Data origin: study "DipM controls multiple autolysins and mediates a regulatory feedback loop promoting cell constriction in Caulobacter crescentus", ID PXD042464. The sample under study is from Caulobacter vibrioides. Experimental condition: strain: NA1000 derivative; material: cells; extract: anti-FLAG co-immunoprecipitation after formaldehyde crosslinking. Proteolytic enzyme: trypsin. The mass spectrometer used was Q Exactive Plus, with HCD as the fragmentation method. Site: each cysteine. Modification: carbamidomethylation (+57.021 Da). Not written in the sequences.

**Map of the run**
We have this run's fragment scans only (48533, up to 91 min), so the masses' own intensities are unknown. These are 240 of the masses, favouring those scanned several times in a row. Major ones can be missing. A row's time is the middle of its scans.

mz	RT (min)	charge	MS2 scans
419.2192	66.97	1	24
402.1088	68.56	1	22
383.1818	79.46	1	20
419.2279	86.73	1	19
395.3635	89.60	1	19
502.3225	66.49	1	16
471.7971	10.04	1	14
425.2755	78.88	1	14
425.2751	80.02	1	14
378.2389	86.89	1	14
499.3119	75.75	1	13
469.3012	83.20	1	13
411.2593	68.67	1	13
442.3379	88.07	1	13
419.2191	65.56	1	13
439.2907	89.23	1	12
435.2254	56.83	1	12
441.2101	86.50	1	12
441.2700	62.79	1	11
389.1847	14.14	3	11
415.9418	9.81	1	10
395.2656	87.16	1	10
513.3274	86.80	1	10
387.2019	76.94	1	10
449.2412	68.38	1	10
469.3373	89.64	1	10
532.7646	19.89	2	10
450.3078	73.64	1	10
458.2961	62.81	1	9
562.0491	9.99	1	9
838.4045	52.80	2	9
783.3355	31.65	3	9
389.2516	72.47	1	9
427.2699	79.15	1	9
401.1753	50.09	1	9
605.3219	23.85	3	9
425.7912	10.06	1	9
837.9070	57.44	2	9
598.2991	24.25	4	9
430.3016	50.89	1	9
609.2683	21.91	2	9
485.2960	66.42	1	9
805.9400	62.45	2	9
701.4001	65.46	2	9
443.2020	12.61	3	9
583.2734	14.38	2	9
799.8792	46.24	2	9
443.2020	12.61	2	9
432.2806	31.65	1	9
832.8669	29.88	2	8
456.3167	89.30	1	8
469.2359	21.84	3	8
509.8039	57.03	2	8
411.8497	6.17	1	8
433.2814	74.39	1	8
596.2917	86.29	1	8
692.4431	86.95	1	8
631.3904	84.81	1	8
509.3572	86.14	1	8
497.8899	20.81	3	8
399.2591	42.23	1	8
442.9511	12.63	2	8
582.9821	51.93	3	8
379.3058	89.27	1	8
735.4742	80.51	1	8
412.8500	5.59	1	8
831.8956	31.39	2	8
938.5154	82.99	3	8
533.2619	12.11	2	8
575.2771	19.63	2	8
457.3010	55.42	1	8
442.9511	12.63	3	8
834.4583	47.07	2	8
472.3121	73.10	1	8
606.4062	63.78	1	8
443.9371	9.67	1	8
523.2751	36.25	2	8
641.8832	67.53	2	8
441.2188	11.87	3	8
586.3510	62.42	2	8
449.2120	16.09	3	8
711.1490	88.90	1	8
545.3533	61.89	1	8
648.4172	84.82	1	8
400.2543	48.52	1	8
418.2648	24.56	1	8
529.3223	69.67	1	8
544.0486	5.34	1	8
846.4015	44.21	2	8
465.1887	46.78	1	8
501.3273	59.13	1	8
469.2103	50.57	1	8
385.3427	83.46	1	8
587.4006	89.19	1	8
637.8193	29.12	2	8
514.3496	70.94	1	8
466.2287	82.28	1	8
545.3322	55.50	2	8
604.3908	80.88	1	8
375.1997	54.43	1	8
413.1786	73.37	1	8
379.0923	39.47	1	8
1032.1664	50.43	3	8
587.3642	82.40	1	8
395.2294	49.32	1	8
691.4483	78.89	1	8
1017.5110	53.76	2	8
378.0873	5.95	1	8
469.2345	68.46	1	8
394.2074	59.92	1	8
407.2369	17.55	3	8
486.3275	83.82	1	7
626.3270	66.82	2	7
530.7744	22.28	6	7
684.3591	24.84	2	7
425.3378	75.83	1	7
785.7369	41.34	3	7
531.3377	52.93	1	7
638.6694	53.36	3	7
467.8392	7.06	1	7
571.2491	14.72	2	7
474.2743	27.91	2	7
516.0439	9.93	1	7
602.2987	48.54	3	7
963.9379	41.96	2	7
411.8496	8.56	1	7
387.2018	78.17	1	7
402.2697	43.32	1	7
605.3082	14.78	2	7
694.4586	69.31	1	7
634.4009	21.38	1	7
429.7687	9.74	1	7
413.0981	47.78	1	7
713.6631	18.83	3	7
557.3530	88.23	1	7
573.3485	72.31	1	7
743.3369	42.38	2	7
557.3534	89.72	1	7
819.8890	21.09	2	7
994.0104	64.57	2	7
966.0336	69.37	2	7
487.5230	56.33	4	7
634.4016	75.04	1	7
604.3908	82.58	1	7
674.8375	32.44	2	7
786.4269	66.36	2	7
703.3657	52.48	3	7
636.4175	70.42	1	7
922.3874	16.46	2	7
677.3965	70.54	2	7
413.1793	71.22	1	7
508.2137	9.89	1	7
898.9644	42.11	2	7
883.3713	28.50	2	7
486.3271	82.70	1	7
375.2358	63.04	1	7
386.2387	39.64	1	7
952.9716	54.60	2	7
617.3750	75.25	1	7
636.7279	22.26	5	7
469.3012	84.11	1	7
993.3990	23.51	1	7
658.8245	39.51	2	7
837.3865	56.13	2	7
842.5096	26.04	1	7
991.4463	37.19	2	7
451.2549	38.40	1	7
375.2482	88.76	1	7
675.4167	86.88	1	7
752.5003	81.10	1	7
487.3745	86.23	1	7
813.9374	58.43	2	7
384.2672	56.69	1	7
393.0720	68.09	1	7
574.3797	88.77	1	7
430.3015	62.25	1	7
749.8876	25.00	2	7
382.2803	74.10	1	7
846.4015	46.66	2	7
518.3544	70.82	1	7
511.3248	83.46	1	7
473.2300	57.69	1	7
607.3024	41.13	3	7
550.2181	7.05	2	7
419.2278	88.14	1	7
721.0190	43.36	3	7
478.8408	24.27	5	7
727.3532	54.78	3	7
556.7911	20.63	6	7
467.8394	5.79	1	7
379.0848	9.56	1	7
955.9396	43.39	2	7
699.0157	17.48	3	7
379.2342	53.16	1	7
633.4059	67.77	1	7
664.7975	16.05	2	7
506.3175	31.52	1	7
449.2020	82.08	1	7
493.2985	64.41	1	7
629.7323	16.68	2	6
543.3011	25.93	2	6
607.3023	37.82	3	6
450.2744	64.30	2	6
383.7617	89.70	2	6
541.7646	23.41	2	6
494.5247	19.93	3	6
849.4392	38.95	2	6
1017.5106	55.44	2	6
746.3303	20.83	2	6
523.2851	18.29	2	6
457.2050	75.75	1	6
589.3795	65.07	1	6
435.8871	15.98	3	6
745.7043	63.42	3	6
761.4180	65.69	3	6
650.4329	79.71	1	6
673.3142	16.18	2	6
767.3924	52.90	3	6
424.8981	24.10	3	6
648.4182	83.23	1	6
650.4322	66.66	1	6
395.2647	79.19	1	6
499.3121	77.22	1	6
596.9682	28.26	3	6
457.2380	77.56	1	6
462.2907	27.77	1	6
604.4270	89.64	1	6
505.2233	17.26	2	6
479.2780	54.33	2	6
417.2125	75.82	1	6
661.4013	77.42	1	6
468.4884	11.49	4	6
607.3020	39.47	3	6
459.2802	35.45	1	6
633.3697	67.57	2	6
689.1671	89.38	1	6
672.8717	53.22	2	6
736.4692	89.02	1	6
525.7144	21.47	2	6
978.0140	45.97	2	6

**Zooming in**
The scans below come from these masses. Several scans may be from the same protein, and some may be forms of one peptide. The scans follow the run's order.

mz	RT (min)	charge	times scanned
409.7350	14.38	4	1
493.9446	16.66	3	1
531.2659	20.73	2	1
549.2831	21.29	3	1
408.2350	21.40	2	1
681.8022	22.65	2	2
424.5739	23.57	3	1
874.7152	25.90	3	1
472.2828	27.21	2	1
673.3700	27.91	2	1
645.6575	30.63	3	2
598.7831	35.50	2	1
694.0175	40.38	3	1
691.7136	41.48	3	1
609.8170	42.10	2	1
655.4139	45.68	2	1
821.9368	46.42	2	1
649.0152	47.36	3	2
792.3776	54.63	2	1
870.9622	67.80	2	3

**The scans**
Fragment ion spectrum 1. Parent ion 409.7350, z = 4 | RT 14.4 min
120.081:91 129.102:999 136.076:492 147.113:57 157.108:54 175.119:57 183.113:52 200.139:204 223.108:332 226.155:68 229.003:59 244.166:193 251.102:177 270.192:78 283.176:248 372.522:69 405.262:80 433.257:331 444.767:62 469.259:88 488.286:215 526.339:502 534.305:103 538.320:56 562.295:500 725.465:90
Rank 1: RLYEVSYAKPGKPK
Probability: 99%
Source protein: Xaa-pro dipeptidyl-peptidase (CCNA_02237, A0A0H3CBJ5)
Peak identities:
120.081 91 ?
129.102 999 y1-H2O
136.076 492 immonium Y
147.113 57 y1
157.108 54 ?
175.119 57 ?
183.113 52 ?
200.139 204 AK internal
223.108 332 SY-CO internal
226.155 68 y2-H2O
229.003 59 ?
244.166 193 y2
251.102 177 SY internal
270.192 78 b2
283.176 248 KPG internal
372.522 69 ?
405.262 80 a3
433.257 331 b3
444.767 62 y8 2+
469.259 88 ?
488.286 215 y9 2+
526.339 502 y5
534.305 103 a4
538.320 56 ?
562.295 500 b4
725.465 90 y7

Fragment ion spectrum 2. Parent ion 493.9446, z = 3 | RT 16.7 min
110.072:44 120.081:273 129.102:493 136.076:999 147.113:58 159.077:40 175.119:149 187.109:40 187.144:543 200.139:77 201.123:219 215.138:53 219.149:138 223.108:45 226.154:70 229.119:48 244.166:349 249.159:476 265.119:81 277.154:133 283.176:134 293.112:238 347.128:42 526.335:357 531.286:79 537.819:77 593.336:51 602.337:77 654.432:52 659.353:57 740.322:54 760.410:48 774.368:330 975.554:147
Against scan 1, this peptide measures about 156.10 Da lighter. Shared peaks include that scan's y1, y2 and y5. Shifted by that mass: scan 1's b3 to 277.154 (b2 here).
Rank 1: LYEVSYAKPGKPK
Probability: 99%
Source protein: Xaa-pro dipeptidyl-peptidase (CCNA_02237, A0A0H3CBJ5)
Peak identities:
110.072 44 ?
120.081 273 ?
129.102 493 y1-H2O
136.076 999 immonium Y
147.113 58 y1
159.077 40 ?
175.119 149 ?
187.109 40 VS internal
187.144 543 ?
200.139 77 AK internal
201.123 219 EV-CO internal
215.138 53 ?
219.149 138 ?
223.108 45 ?
226.154 70 y2-H2O
229.119 48 EV internal
244.166 349 y2
249.159 476 a2
265.119 81 YE-CO internal
277.154 133 b2
283.176 134 KPG internal
293.112 238 YE internal
347.128 42 ?
526.335 357 y5
531.286 79 ?
537.819 77 y10 2+
593.336 51 y11-H2O 2+
602.337 77 y11 2+
654.432 52 y6
659.353 57 ?
740.322 54 ?
760.410 48 ?
774.368 330 ?
975.554 147 y9

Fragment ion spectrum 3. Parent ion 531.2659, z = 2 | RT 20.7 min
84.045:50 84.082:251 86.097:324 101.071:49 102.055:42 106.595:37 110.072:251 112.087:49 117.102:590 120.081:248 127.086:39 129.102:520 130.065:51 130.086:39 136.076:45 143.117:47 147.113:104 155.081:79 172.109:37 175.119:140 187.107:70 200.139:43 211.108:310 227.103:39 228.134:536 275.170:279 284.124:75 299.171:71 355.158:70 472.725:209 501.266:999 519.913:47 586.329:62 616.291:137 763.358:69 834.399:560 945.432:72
Rank 1: VQAFDPEGAK
Probability: 99%
Source protein: UDP-glucose 6-dehydrogenase (CCNA_02465, A0A0H3C9U8)
Peak identities:
84.045 50 immonium E-H2O
84.082 251 immonium K-NH3
86.097 324 ?
101.071 49 immonium Q
102.055 42 immonium E
106.595 37 ?
110.072 251 ?
112.087 49 ?
117.102 590 ?
120.081 248 immonium F
127.086 39 ?
129.102 520 y1-H2O
130.065 51 ?
130.086 39 y1-NH3
136.076 45 ?
143.117 47 ?
147.113 104 y1
155.081 79 ?
172.109 37 ?
175.119 140 ?
187.107 70 ?
200.139 43 a2
211.108 310 b2-NH3
227.103 39 PE internal
228.134 536 b2
275.170 279 y3
284.124 75 PEG internal
299.171 71 b3
355.158 70 PEGA internal
472.725 209 y9-H2O 2+
501.266 999 y5
519.913 47 ?
586.329 62 ?
616.291 137 y6
763.358 69 y7
834.399 560 y8
945.432 72 y9-NH3

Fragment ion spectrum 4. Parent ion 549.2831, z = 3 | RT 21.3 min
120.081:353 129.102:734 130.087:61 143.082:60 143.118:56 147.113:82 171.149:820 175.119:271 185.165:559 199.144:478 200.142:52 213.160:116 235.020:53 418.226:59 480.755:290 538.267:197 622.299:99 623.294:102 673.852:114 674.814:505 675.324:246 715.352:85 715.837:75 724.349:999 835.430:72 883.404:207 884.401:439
Rank 1: VVVGTDDERAQAVMR
Probability: 90%
Source protein: UDP-glucose 6-dehydrogenase (CCNA_02465, A0A0H3C9U8)
Peak identities:
120.081 353 ?
129.102 734 ?
130.087 61 ?
143.082 60 ?
143.118 56 ?
147.113 82 ?
171.149 820 a2
175.119 271 y1
185.165 559 ?
199.144 478 b2
200.142 52 ?
213.160 116 ?
235.020 53 ?
418.226 59 ?
480.755 290 y8 2+
538.267 197 y9 2+
622.299 99 ?
623.294 102 ?
673.852 114 ?
674.814 505 y12 2+
675.324 246 ?
715.352 85 y13-H2O 2+
715.837 75 y13-NH3 2+
724.349 999 y13 2+
835.430 72 ?
883.404 207 ?
884.401 439 ?

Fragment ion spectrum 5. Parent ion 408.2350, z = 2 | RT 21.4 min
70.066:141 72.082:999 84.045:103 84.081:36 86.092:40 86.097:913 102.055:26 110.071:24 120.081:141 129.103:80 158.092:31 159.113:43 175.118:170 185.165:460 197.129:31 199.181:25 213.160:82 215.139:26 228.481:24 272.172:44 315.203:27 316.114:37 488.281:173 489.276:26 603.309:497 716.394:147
Rank 1: VLDEALR
Probability: 98%
Source protein: Ubiquinone biosynthesis protein COQ9 (CCNA_03405, A0A0H3CD66)
Peak identities:
70.066 141 ?
72.082 999 immonium V
84.045 103 immonium E-H2O
84.081 36 ?
86.092 40 ?
86.097 913 immonium L/I
102.055 26 immonium E
110.071 24 ?
120.081 141 ?
129.103 80 ?
158.092 31 y1-NH3
159.113 43 ?
175.118 170 y1
185.165 460 a2
197.129 31 ?
199.181 25 ?
213.160 82 b2
215.139 26 ?
228.481 24 ?
272.172 44 ?
315.203 27 ?
316.114 37 DEA internal
488.281 173 y4
489.276 26 ?
603.309 497 y5
716.394 147 y6

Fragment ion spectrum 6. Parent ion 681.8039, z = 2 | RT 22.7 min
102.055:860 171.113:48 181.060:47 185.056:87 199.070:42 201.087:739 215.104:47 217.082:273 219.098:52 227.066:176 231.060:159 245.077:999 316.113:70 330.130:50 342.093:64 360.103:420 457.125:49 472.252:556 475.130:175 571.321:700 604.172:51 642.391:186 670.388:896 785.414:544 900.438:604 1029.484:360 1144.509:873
Rank 1: RLSDVVDDEDEA
Probability: 99%
Source protein: Ribosome-binding factor A (rbfA, B8GWZ3)
Peak identities:
102.055 860 immonium E
171.113 48 ?
181.060 47 ?
185.056 87 ?
199.070 42 ?
201.087 739 y2-H2O
215.104 47 DV internal
217.082 273 DE-CO internal
219.098 52 y2
227.066 176 DE-H2O internal
231.060 159 DD internal
245.077 999 DE internal
316.113 70 y3-H2O
330.130 50 VDD internal
342.093 64 DDE-H2O internal
360.103 420 DDE internal
457.125 49 ?
472.252 556 b4
475.130 175 DDED internal
571.321 700 b5
604.172 51 ?
642.391 186 a6
670.388 896 b6
785.414 544 b7
900.438 604 b8
1029.484 360 b9
1144.509 873 b10

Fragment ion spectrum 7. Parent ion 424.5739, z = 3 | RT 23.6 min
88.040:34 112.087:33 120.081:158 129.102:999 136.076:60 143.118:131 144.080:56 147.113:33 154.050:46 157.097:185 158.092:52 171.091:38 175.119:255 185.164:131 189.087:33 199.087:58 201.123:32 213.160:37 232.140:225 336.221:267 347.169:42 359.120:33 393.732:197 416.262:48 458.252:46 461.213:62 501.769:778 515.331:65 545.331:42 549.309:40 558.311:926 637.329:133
Rank 1: GVISEDRVAIGR
Probability: 99%
Source protein: Membrane-bound lytic murein transglycosylase B (CCNA_03431, A0A0H3CBK3)
Peak identities:
88.040 34 immonium D
112.087 33 immonium R-NH3
120.081 158 ?
129.102 999 a2
136.076 60 ?
143.118 131 ?
144.080 56 ?
147.113 33 ?
154.050 46 ?
157.097 185 b2
158.092 52 y1-NH3
171.091 38 ?
175.119 255 y1
185.164 131 VI-CO internal
189.087 33 ?
199.087 58 ?
201.123 32 IS internal
213.160 37 VI internal
232.140 225 y2
336.221 267 y6 2+
347.169 42 ?
359.120 33 ?
393.732 197 y7 2+
416.262 48 y4
458.252 46 y8 2+
461.213 62 ?
501.769 778 y9 2+
515.331 65 y5
545.331 42 ?
549.309 40 ?
558.311 926 y10 2+
637.329 133 ?

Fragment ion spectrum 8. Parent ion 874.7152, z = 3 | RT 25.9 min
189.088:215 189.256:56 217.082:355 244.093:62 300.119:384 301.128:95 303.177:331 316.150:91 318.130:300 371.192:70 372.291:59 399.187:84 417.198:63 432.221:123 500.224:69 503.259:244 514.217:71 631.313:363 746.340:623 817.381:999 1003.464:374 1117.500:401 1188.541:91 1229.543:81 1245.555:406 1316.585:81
Rank 1: SETVDTSGQASDQAGANWADQAEQR
Probability: 99%
Source protein: Ubiquinone biosynthesis protein COQ9 (CCNA_03405, A0A0H3CD66)
Peak identities:
189.088 215 a2
189.256 56 ?
217.082 355 b2
244.093 62 DQ internal
300.119 384 b3-H2O
301.128 95 NW internal
303.177 331 y2
316.150 91 TVD internal
318.130 300 b3
371.192 70 ?
372.291 59 ?
399.187 84 b4-H2O
417.198 63 b4
432.221 123 y3
500.224 69 ?
503.259 244 y4
514.217 71 b5-H2O
631.313 363 y5
746.340 623 y6
817.381 999 y7
1003.464 374 y8
1117.500 401 y9
1188.541 91 y10
1229.543 81 ?
1245.555 406 y11
1316.585 81 y12

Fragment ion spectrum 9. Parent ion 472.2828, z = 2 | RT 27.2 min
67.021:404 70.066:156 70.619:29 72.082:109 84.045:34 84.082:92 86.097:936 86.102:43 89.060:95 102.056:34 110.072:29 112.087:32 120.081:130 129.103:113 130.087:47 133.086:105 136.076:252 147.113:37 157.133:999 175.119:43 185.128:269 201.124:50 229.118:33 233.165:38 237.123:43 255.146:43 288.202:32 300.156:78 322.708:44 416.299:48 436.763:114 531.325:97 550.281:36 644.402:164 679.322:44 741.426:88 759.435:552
Rank 1: ALDLDRLK
Probability: 99%
Source protein: UDP-glucose 6-dehydrogenase (CCNA_02465, A0A0H3C9U8)
Peak identities:
67.021 404 ?
70.066 156 ?
70.619 29 ?
72.082 109 ?
84.045 34 ?
84.082 92 immonium K-NH3
86.097 936 immonium L/I
86.102 43 ?
89.060 95 ?
102.056 34 ?
110.072 29 ?
112.087 32 immonium R-NH3
120.081 130 ?
129.103 113 y1-H2O
130.087 47 y1-NH3
133.086 105 ?
136.076 252 ?
147.113 37 y1
157.133 999 a2
175.119 43 ?
185.128 269 b2
201.124 50 LD-CO internal
229.118 33 LD internal
233.165 38 ?
237.123 43 ?
255.146 43 ?
288.202 32 ?
300.156 78 b3
322.708 44 y5 2+
416.299 48 y3
436.763 114 y7 2+
531.325 97 y4
550.281 36 ?
644.402 164 ?
679.322 44 ?
741.426 88 y6-H2O
759.435 552 y6

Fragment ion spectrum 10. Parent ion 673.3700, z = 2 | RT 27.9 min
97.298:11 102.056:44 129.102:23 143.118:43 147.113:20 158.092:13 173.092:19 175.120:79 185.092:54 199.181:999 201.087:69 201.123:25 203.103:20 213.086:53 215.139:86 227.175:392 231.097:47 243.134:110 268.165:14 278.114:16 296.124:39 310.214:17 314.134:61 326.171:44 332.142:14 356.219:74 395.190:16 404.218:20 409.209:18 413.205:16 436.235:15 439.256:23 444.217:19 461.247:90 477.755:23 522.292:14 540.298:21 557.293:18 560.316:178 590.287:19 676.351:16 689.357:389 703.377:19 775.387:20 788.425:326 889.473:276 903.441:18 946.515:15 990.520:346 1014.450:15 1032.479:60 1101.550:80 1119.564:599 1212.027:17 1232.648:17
Rank 1: LIETTVEVNTAR
Probability: 99%
Source protein: UDP-glucose 6-dehydrogenase (CCNA_02465, A0A0H3C9U8)
Peak identities:
97.298 11 ?
102.056 44 immonium E
129.102 23 ?
143.118 43 ?
147.113 20 ?
158.092 13 y1-NH3
173.092 19 TA internal
175.120 79 y1
185.092 54 TT-H2O internal
199.181 999 a2
201.087 69 ?
201.123 25 TV internal
203.103 20 TT internal
213.086 53 ET-H2O internal
215.139 86 IE-CO internal
227.175 392 b2
231.097 47 ET internal
243.134 110 IE internal
268.165 14 ?
278.114 16 ?
296.124 39 ?
310.214 17 ?
314.134 61 ?
326.171 44 ?
332.142 14 ?
356.219 74 b3
395.190 16 ?
404.218 20 ?
409.209 18 ?
413.205 16 ?
436.235 15 y8-H2O 2+
439.256 23 b4-H2O
444.217 19 y4-NH3
461.247 90 y4
477.755 23 ?
522.292 14 ?
540.298 21 b5-H2O
557.293 18 ?
560.316 178 y5
590.287 19 ?
676.351 16 ?
689.357 389 y6
703.377 19 ?
775.387 20 ?
788.425 326 y7
889.473 276 y8
903.441 18 ?
946.515 15 ?
990.520 346 y9
1014.450 15 ?
1032.479 60 ?
1101.550 80 y10-H2O
1119.564 599 y10
1212.027 17 ?
1232.648 17 y11

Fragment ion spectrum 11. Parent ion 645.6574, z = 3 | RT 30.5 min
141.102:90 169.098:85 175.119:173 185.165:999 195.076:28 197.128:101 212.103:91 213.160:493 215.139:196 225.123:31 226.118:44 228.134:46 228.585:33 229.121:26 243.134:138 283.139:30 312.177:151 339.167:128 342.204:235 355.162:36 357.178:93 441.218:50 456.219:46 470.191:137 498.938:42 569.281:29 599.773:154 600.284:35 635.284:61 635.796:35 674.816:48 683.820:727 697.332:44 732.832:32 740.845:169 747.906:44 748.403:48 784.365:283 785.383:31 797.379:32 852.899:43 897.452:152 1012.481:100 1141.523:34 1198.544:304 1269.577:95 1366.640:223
Rank 1: VIEINPAGEDLSQQEHR
Probability: 99%
Source protein: Probable coniferyl aldehyde dehydrogenase (calB, Q9A777)
Peak identities:
141.102 90 PA-CO internal
169.098 85 PA internal
175.119 173 y1
185.165 999 a2
195.076 28 ?
197.128 101 ?
212.103 91 NP internal
213.160 493 b2
215.139 196 IE-CO internal
225.123 31 IE-H2O internal
226.118 44 PAG internal
228.134 46 IN internal
228.585 33 ?
229.121 26 ?
243.134 138 IE internal
283.139 30 NPA internal
312.177 151 y2
339.167 128 EIN-H2O internal
342.204 235 b3
355.162 36 PAGE internal
357.178 93 EIN internal
441.218 50 y3
456.219 46 ?
470.191 137 ?
498.938 42 ?
569.281 29 y4
599.773 154 y10 2+
600.284 35 ?
635.284 61 y11 2+
635.796 35 ?
674.816 48 y12-H2O 2+
683.820 727 y12 2+
697.332 44 y5
732.832 32 ?
740.845 169 y13 2+
747.906 44 ?
748.403 48 ?
784.365 283 y6
785.383 31 ?
797.379 32 y14 2+
852.899 43 y15-H2O 2+
897.452 152 y7
1012.481 100 y8
1141.523 34 y9
1198.544 304 y10
1269.577 95 y11
1366.640 223 y12

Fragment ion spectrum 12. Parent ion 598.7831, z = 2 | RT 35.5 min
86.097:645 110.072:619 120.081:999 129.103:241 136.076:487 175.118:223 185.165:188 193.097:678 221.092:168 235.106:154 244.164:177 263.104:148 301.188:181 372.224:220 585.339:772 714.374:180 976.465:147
Rank 1: GYFDEPALER
Probability: 90%
Source protein: D,D-heptose 1,7-bisphosphate phosphatase (CCNA_03731, A0A0H3CCB7)
Peak identities:
86.097 645 immonium L/I
110.072 619 ?
120.081 999 immonium F
129.103 241 ?
136.076 487 immonium Y
175.118 223 y1
185.165 188 ?
193.097 678 a2
221.092 168 b2
235.106 154 FD-CO internal
244.164 177 ?
263.104 148 FD internal
301.188 181 ?
372.224 220 ?
585.339 772 y5
714.374 180 y6
976.465 147 y8

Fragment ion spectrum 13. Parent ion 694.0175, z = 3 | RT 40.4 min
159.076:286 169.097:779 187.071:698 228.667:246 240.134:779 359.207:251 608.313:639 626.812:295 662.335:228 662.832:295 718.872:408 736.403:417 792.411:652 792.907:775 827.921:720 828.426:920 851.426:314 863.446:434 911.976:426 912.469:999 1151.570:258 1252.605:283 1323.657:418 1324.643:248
Rank 1: ADAPAAFLATGDKDTTVYPR
Probability: 99%
Source protein: Alpha/beta hydrolase family protein (CCNA_02383, A0A0H3CAB5)
Peak identities:
159.076 286 a2
169.097 779 AP internal
187.071 698 b2
228.667 246 ?
240.134 779 APA internal
359.207 251 ?
608.313 639 y17 3+
626.812 295 y11 2+
662.335 228 y12 2+
662.832 295 y12 2+ 13C
718.872 408 y13 2+
736.403 417 y6
792.411 652 y14 2+
792.907 775 y14 2+ 13C
827.921 720 y15 2+
828.426 920 b9
851.426 314 y7
863.446 434 y16 2+
911.976 426 y17 2+
912.469 999 ?
1151.570 258 y10
1252.605 283 y11
1323.657 418 y12
1324.643 248 ?

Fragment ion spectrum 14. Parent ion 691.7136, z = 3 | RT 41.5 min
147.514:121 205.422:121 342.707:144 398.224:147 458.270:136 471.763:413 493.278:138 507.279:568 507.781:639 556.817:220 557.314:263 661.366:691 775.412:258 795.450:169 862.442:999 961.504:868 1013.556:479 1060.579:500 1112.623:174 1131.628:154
Rank 1: KVRPDAQFAVVSNPEFLR
Probability: 90%
Source protein: UDP-glucose 6-dehydrogenase (CCNA_02465, A0A0H3C9U8)
Peak identities:
147.514 121 ?
205.422 121 ?
342.707 144 ?
398.224 147 b7 2+
458.270 136 ?
471.763 413 b8 2+
493.278 138 ?
507.279 568 b9 2+
507.781 639 b9 2+ 13C
556.817 220 b10 2+
557.314 263 b10 2+ 13C
661.366 691 y5
775.412 258 y6
795.450 169 b7
862.442 999 y7
961.504 868 y8
1013.556 479 b9
1060.579 500 y9
1112.623 174 b10
1131.628 154 ?

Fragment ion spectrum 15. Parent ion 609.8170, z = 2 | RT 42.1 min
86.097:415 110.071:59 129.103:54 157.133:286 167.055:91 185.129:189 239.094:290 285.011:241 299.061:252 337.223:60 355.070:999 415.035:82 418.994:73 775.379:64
Rank 1: ALTSAGGWWAAK
Probability: 60%
Could also be: anything else (40%)
Source protein: Xaa-pro dipeptidyl-peptidase (CCNA_02237, A0A0H3CBJ5), if the peptide is right
Peak identities:
86.097 415 immonium L/I
110.071 59 ?
129.103 54 y1-H2O
157.133 286 a2
167.055 91 ?
185.129 189 b2
239.094 290 ?
285.011 241 ?
299.061 252 ?
337.223 60 ?
355.070 999 ?
415.035 82 ?
418.994 73 ?
775.379 64 y7

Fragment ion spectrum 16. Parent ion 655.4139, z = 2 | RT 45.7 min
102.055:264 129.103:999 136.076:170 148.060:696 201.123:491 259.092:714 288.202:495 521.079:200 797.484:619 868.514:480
Rank 1: SLLKAPVVVDLR
Probability: 90%
Source protein: UDP-glucose 6-dehydrogenase (CCNA_02465, A0A0H3C9U8)
Peak identities:
102.055 264 ?
129.103 999 ?
136.076 170 ?
148.060 696 ?
201.123 491 b2
259.092 714 ?
288.202 495 y2
521.079 200 ?
797.484 619 y7
868.514 480 y8

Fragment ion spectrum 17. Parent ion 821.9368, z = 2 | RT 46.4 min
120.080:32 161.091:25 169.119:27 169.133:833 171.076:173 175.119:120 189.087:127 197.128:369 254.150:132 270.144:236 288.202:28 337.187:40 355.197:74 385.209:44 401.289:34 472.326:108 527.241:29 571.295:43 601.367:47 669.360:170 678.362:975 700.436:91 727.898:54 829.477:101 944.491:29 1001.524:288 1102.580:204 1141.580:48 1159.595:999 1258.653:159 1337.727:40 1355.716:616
Rank 1: STVPVGTGDEVEAIIR
Probability: 99%
Source protein: UDP-glucose 6-dehydrogenase (CCNA_02465, A0A0H3C9U8)
Peak identities:
120.080 32 ?
161.091 25 a2
169.119 27 ?
169.133 833 VP-CO internal
171.076 173 b2-H2O
175.119 120 y1
189.087 127 b2
197.128 369 VP internal
254.150 132 PVG internal
270.144 236 b3-H2O
288.202 28 y2
337.187 40 ?
355.197 74 PVGT internal
385.209 44 b4
401.289 34 y3
472.326 108 y4
527.241 29 ?
571.295 43 y11-H2O 2+
601.367 47 y5
669.360 170 y13-H2O 2+
678.362 975 y13 2+
700.436 91 y6
727.898 54 y14 2+
829.477 101 y7
944.491 29 ?
1001.524 288 y9
1102.580 204 y10
1141.580 48 y11-H2O
1159.595 999 y11
1258.653 159 y12
1337.727 40 ?
1355.716 616 y13

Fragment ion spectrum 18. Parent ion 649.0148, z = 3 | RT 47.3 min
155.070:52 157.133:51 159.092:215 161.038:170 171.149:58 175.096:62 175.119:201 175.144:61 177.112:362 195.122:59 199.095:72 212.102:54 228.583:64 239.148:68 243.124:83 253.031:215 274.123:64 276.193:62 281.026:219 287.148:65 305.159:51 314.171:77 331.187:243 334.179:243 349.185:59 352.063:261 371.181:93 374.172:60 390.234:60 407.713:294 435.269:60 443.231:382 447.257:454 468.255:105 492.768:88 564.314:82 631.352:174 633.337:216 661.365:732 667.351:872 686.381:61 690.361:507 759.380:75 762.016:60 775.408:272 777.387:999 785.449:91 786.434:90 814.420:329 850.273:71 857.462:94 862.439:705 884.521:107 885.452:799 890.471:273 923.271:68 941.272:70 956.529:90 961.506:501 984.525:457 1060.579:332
Compared with scan 14, the neutral mass is about 128.10 Da lighter. Shared peaks include scan 14's y5, y6, y7, y8 and y9. Moved by the same mass, divided by the ion's charge: that scan's b7 to 667.351 (b6 here), b7 2+ to 334.179 (b6 2+ here), b8 2+ to 407.713 (b7 2+ here), b9 to 885.452 (b8 here), b9 2+ to 443.231 (b8 2+ here).
Rank 1: VRPDAQFAVVSNPEFLR
Probability: 99%
Source protein: UDP-glucose 6-dehydrogenase (CCNA_02465, A0A0H3C9U8)
Peak identities:
155.070 52 ?
157.133 51 ?
159.092 215 ?
161.038 170 ?
171.149 58 ?
175.096 62 ?
175.119 201 y1
175.144 61 ?
177.112 362 ?
195.122 59 ?
199.095 72 ?
212.102 54 NP internal
228.583 64 ?
239.148 68 b2-NH3
243.124 83 ?
253.031 215 ?
274.123 64 ?
276.193 62 ?
281.026 219 ?
287.148 65 ?
305.159 51 ?
314.171 77 ?
331.187 243 y5 2+
334.179 243 b6 2+
349.185 59 ?
352.063 261 ?
371.181 93 ?
374.172 60 PEF internal
390.234 60 ?
407.713 294 b7 2+
435.269 60 y3
443.231 382 b8 2+
447.257 454 ?
468.255 105 b4
492.768 88 b9 2+
564.314 82 y4
631.352 174 ?
633.337 216 ?
661.365 732 y5
667.351 872 b6
686.381 61 ?
690.361 507 ?
759.380 75 ?
762.016 60 ?
775.408 272 y6
777.387 999 ?
785.449 91 ?
786.434 90 ?
814.420 329 b7
850.273 71 ?
857.462 94 a8
862.439 705 y7
884.521 107 ?
885.452 799 b8
890.471 273 ?
923.271 68 ?
941.272 70 ?
956.529 90 a9
961.506 501 y8
984.525 457 b9
1060.579 332 y9

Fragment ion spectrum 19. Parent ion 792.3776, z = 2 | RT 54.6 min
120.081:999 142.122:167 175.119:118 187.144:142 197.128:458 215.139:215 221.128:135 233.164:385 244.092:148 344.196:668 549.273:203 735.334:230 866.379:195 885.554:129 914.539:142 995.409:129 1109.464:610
Rank 1: ITFINEMADLCEK
Probability: 99%
Source protein: UDP-glucose 6-dehydrogenase (CCNA_02465, A0A0H3C9U8)
Peak identities:
120.081 999 immonium F
142.122 167 ?
175.119 118 ?
187.144 142 a2
197.128 458 b2-H2O
215.139 215 b2
221.128 135 ?
233.164 385 ?
244.092 148 NE internal
344.196 668 b3-H2O
549.273 203 y4
735.334 230 y6
866.379 195 y7
885.554 129 ?
914.539 142 ?
995.409 129 y8
1109.464 610 y9

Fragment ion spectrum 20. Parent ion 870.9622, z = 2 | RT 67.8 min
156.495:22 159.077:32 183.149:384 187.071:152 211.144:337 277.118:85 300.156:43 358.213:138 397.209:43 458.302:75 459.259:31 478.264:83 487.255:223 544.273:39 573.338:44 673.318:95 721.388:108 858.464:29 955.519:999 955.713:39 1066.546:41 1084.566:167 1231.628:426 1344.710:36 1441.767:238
Rank 1: GEIPIFEPGLDDLVAR
Probability: 99%
Source protein: UDP-glucose 6-dehydrogenase (CCNA_02465, A0A0H3C9U8)
Peak identities:
156.495 22 ?
159.077 32 a2
183.149 384 IP-CO internal
187.071 152 b2
211.144 337 IP internal
277.118 85 FE internal
300.156 43 b3
358.213 138 PIF internal
397.209 43 b4
458.302 75 y4
459.259 31 ?
478.264 83 y9 2+
487.255 223 PIFE internal
544.273 39 ?
573.338 44 y5
673.318 95 ?
721.388 108 y13 2+
858.464 29 y8
955.519 999 y9
955.713 39 ?
1066.546 41 y10-H2O
1084.566 167 y10
1231.628 426 y11
1344.710 36 y12
1441.767 238 y13

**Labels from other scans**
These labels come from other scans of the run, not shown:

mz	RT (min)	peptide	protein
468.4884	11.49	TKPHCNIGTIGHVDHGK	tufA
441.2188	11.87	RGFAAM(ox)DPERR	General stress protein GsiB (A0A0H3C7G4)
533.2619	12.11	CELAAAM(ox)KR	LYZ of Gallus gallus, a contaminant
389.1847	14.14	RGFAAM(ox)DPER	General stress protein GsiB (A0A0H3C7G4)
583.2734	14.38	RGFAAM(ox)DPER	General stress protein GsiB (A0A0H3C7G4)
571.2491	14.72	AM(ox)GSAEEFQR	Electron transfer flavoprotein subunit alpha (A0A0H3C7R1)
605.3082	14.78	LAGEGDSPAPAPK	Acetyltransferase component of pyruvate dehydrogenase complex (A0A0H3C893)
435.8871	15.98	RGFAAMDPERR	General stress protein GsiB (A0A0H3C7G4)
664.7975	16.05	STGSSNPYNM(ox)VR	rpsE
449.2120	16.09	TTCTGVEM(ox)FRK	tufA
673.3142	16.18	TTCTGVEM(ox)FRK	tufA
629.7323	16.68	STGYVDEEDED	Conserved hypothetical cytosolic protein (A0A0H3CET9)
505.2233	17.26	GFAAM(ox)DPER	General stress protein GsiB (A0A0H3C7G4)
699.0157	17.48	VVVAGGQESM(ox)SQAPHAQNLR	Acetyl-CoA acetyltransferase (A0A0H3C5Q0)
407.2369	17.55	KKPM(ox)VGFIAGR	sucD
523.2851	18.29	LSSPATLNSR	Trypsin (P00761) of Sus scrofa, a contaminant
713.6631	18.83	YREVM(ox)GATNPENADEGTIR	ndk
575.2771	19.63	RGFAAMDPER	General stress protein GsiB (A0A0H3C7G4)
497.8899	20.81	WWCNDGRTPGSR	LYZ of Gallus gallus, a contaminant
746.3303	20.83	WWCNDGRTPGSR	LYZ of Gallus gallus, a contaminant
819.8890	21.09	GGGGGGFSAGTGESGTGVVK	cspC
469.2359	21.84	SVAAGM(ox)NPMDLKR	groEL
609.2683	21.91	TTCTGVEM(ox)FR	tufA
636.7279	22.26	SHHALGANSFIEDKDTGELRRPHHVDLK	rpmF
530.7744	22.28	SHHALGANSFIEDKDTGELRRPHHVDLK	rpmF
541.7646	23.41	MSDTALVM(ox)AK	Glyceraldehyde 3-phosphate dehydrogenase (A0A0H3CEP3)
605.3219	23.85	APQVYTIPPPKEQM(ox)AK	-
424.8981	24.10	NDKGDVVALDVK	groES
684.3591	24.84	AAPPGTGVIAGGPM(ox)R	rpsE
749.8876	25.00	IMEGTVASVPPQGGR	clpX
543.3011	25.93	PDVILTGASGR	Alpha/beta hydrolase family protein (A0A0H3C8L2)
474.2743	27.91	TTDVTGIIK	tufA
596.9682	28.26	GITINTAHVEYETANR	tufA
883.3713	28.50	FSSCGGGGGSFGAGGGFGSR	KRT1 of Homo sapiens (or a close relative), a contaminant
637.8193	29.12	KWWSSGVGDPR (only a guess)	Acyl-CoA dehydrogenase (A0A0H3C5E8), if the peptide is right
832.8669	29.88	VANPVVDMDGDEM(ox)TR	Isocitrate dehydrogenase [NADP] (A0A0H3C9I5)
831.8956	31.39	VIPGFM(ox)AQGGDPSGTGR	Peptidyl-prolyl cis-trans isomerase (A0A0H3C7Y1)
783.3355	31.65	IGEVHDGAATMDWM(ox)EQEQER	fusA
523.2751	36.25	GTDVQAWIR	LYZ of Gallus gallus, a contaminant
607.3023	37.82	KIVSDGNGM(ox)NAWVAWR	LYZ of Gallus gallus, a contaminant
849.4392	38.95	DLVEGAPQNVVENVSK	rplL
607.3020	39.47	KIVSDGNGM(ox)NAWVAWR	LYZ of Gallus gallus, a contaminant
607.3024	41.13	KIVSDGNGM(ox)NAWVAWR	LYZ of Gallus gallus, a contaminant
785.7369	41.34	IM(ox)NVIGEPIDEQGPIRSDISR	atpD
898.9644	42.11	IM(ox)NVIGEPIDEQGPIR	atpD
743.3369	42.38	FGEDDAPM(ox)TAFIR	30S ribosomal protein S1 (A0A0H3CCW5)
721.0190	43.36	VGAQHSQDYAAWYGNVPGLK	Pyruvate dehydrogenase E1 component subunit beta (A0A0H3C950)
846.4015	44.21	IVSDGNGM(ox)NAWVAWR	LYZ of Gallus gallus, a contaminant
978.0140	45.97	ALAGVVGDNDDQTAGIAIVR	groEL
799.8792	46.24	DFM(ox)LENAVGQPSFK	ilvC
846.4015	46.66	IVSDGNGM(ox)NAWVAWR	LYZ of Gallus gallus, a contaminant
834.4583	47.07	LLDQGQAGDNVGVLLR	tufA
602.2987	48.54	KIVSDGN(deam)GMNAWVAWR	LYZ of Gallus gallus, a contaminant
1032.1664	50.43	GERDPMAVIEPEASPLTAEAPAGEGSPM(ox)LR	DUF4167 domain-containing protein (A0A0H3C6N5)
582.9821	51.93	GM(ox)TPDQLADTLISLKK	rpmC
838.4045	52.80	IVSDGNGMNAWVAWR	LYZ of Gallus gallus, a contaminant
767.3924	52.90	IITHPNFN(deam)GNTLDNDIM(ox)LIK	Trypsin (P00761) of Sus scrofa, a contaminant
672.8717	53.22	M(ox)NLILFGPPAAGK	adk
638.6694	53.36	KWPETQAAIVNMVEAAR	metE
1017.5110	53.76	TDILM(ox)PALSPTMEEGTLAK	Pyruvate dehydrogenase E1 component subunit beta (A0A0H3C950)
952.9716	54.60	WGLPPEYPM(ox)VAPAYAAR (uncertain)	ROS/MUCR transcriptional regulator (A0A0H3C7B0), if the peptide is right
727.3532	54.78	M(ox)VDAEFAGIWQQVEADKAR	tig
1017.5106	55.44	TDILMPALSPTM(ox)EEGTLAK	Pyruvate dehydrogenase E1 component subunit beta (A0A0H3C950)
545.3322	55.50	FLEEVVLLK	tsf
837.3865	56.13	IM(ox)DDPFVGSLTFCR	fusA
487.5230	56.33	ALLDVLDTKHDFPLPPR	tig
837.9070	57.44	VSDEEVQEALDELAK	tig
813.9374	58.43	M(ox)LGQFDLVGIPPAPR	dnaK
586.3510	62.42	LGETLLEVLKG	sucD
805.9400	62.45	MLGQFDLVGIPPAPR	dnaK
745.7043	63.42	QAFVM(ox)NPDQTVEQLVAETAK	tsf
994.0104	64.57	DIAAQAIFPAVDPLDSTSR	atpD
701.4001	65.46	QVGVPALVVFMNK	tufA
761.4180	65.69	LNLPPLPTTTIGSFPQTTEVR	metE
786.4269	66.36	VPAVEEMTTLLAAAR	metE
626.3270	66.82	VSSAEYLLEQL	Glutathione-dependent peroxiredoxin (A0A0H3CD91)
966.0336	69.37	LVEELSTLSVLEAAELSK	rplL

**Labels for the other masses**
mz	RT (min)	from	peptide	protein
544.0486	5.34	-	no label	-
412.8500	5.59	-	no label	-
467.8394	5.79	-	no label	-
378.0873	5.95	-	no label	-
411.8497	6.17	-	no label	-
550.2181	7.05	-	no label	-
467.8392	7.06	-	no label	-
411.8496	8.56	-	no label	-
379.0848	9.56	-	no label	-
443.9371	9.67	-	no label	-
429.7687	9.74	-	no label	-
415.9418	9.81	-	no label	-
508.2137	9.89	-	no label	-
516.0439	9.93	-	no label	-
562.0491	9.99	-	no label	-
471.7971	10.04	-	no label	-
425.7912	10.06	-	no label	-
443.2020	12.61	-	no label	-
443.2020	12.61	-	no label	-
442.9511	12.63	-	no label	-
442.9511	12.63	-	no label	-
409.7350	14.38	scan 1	RLYEVSYAKPGKPK	Xaa-pro dipeptidyl-peptidase (A0A0H3CBJ5)
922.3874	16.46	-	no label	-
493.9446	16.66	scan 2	LYEVSYAKPGKPK	Xaa-pro dipeptidyl-peptidase (A0A0H3CBJ5)
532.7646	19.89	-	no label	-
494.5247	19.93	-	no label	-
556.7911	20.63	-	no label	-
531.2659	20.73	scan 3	VQAFDPEGAK	UDP-glucose 6-dehydrogenase (A0A0H3C9U8)
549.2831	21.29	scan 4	VVVGTDDERAQAVMR	UDP-glucose 6-dehydrogenase (A0A0H3C9U8)
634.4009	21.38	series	likely an ethoxylated polymer, one of a series 44.026 Da apart in neutral mass	-
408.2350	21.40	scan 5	VLDEALR	Ubiquinone biosynthesis protein COQ9 (A0A0H3CD66)
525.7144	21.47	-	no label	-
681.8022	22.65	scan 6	RLSDVVDDEDEA	rbfA
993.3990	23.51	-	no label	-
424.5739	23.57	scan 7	GVISEDRVAIGR	Membrane-bound lytic murein transglycosylase B (A0A0H3CBK3)
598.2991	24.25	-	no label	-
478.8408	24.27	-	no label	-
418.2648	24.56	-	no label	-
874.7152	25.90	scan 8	SETVDTSGQASDQAGANWADQAEQR	Ubiquinone biosynthesis protein COQ9 (A0A0H3CD66)
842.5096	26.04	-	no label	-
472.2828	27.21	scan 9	ALDLDRLK	UDP-glucose 6-dehydrogenase (A0A0H3C9U8)
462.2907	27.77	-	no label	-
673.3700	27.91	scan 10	LIETTVEVNTAR	UDP-glucose 6-dehydrogenase (A0A0H3C9U8)
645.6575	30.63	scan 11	VIEINPAGEDLSQQEHR	calB
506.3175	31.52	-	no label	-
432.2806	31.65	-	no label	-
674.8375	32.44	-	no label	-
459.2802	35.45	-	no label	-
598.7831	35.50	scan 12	GYFDEPALER	D,D-heptose 1,7-bisphosphate phosphatase (A0A0H3CCB7)
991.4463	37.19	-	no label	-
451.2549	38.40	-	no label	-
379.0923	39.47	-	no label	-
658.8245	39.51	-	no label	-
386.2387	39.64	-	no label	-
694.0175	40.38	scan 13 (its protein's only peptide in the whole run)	ADAPAAFLATGDKDTTVYPR	Alpha/beta hydrolase family protein (A0A0H3CAB5) (rests on one peptide)
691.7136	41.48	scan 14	KVRPDAQFAVVSNPEFLR	UDP-glucose 6-dehydrogenase (A0A0H3C9U8)
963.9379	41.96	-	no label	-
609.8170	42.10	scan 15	ALTSAGGWWAAK (uncertain)	Xaa-pro dipeptidyl-peptidase (A0A0H3CBJ5), if the peptide is right
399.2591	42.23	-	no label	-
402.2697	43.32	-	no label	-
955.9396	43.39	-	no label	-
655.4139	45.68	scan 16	SLLKAPVVVDLR	UDP-glucose 6-dehydrogenase (A0A0H3C9U8)
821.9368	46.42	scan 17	STVPVGTGDEVEAIIR	UDP-glucose 6-dehydrogenase (A0A0H3C9U8)
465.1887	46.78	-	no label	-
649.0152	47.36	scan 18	VRPDAQFAVVSNPEFLR	UDP-glucose 6-dehydrogenase (A0A0H3C9U8)
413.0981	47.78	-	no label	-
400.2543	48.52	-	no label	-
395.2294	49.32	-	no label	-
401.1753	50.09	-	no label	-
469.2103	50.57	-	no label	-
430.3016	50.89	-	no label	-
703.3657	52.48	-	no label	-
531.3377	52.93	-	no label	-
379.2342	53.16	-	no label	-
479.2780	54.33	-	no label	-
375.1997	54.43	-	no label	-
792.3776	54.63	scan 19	ITFINEMADLCEK	UDP-glucose 6-dehydrogenase (A0A0H3C9U8)
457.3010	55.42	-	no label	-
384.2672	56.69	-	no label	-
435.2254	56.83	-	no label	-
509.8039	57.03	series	likely an ethoxylated polymer, one of a series 44.026 Da apart in neutral mass	-
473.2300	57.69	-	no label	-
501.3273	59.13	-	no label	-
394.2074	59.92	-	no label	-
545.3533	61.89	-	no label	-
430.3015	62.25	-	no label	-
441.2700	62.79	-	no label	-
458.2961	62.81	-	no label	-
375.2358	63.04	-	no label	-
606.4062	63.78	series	likely an ethoxylated polymer, one of a series 44.026 Da apart in neutral mass	-
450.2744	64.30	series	likely an ethoxylated polymer, one of a series 44.026 Da apart in neutral mass	-
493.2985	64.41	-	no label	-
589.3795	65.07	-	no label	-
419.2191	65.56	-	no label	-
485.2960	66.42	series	likely an ethoxylated polymer, one of a series 44.026 Da apart in neutral mass	-
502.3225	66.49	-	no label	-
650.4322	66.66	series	likely an ethoxylated polymer, one of a series 44.026 Da apart in neutral mass	-
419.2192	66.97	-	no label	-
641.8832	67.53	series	likely an ethoxylated polymer, one of a series 44.026 Da apart in neutral mass	-
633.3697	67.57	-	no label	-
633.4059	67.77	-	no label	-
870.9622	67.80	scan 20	GEIPIFEPGLDDLVAR	UDP-glucose 6-dehydrogenase (A0A0H3C9U8)
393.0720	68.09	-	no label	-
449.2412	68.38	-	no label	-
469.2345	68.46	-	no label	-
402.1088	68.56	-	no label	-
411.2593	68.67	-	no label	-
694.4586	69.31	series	likely an ethoxylated polymer, one of a series 44.026 Da apart in neutral mass	-
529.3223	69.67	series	likely an ethoxylated polymer, one of a series 44.026 Da apart in neutral mass	-
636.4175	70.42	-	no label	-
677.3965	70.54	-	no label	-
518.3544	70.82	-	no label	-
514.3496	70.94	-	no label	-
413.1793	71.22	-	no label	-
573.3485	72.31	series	likely an ethoxylated polymer, one of a series 44.026 Da apart in neutral mass	-
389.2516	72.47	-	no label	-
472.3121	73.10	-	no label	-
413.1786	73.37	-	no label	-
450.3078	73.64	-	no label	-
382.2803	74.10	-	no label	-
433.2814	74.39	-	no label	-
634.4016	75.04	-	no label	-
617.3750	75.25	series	likely an ethoxylated polymer, one of a series 44.026 Da apart in neutral mass	-
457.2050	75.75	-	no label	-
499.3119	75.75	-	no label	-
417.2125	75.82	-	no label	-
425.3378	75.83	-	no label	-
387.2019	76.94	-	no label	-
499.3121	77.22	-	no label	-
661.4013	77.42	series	likely an ethoxylated polymer, one of a series 44.026 Da apart in neutral mass	-
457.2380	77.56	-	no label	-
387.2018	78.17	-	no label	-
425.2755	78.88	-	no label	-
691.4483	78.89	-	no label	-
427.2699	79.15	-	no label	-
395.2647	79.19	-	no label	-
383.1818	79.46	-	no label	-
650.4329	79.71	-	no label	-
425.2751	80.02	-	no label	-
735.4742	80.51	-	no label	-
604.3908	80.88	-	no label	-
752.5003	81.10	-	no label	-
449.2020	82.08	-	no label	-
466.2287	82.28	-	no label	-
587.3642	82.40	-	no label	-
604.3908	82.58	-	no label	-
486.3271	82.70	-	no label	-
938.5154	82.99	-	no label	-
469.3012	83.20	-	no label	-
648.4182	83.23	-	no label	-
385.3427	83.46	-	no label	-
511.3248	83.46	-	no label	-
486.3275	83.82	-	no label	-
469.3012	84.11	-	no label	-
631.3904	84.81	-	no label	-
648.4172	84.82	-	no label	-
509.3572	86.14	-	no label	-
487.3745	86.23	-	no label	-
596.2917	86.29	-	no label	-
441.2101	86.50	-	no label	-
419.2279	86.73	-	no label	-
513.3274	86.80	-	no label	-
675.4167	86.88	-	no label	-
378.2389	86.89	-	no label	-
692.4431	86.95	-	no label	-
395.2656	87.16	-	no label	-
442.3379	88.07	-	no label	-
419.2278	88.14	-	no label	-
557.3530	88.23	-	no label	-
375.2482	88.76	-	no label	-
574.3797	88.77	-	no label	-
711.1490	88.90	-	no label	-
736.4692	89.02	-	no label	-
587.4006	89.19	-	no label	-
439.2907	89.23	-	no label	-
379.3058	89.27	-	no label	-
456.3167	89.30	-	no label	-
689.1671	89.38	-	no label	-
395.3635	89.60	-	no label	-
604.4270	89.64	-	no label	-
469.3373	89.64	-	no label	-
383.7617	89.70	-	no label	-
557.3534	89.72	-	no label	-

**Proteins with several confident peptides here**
- Scans 1 and 2: 2 peptides of Xaa-pro dipeptidyl-peptidase (CCNA_02237, A0A0H3CBJ5). These scans cover residues 405-418 of its 738 residues. Scan 15 may belong here too.
- Scans 3, 4, 9, 10, 14, 16, 17, 18, 19 and 20: 10 peptides of UDP-glucose 6-dehydrogenase (CCNA_02465, A0A0H3C9U8). These scans cover residues 42-57, 121-154, 168-182, 218-230, 284-295, 350-359 and 395-414 of its 435 residues.
- Scans 5 and 8: 2 peptides of Ubiquinone biosynthesis protein COQ9 (CCNA_03405, A0A0H3CD66). These scans cover residues 2-33 of its 225 residues.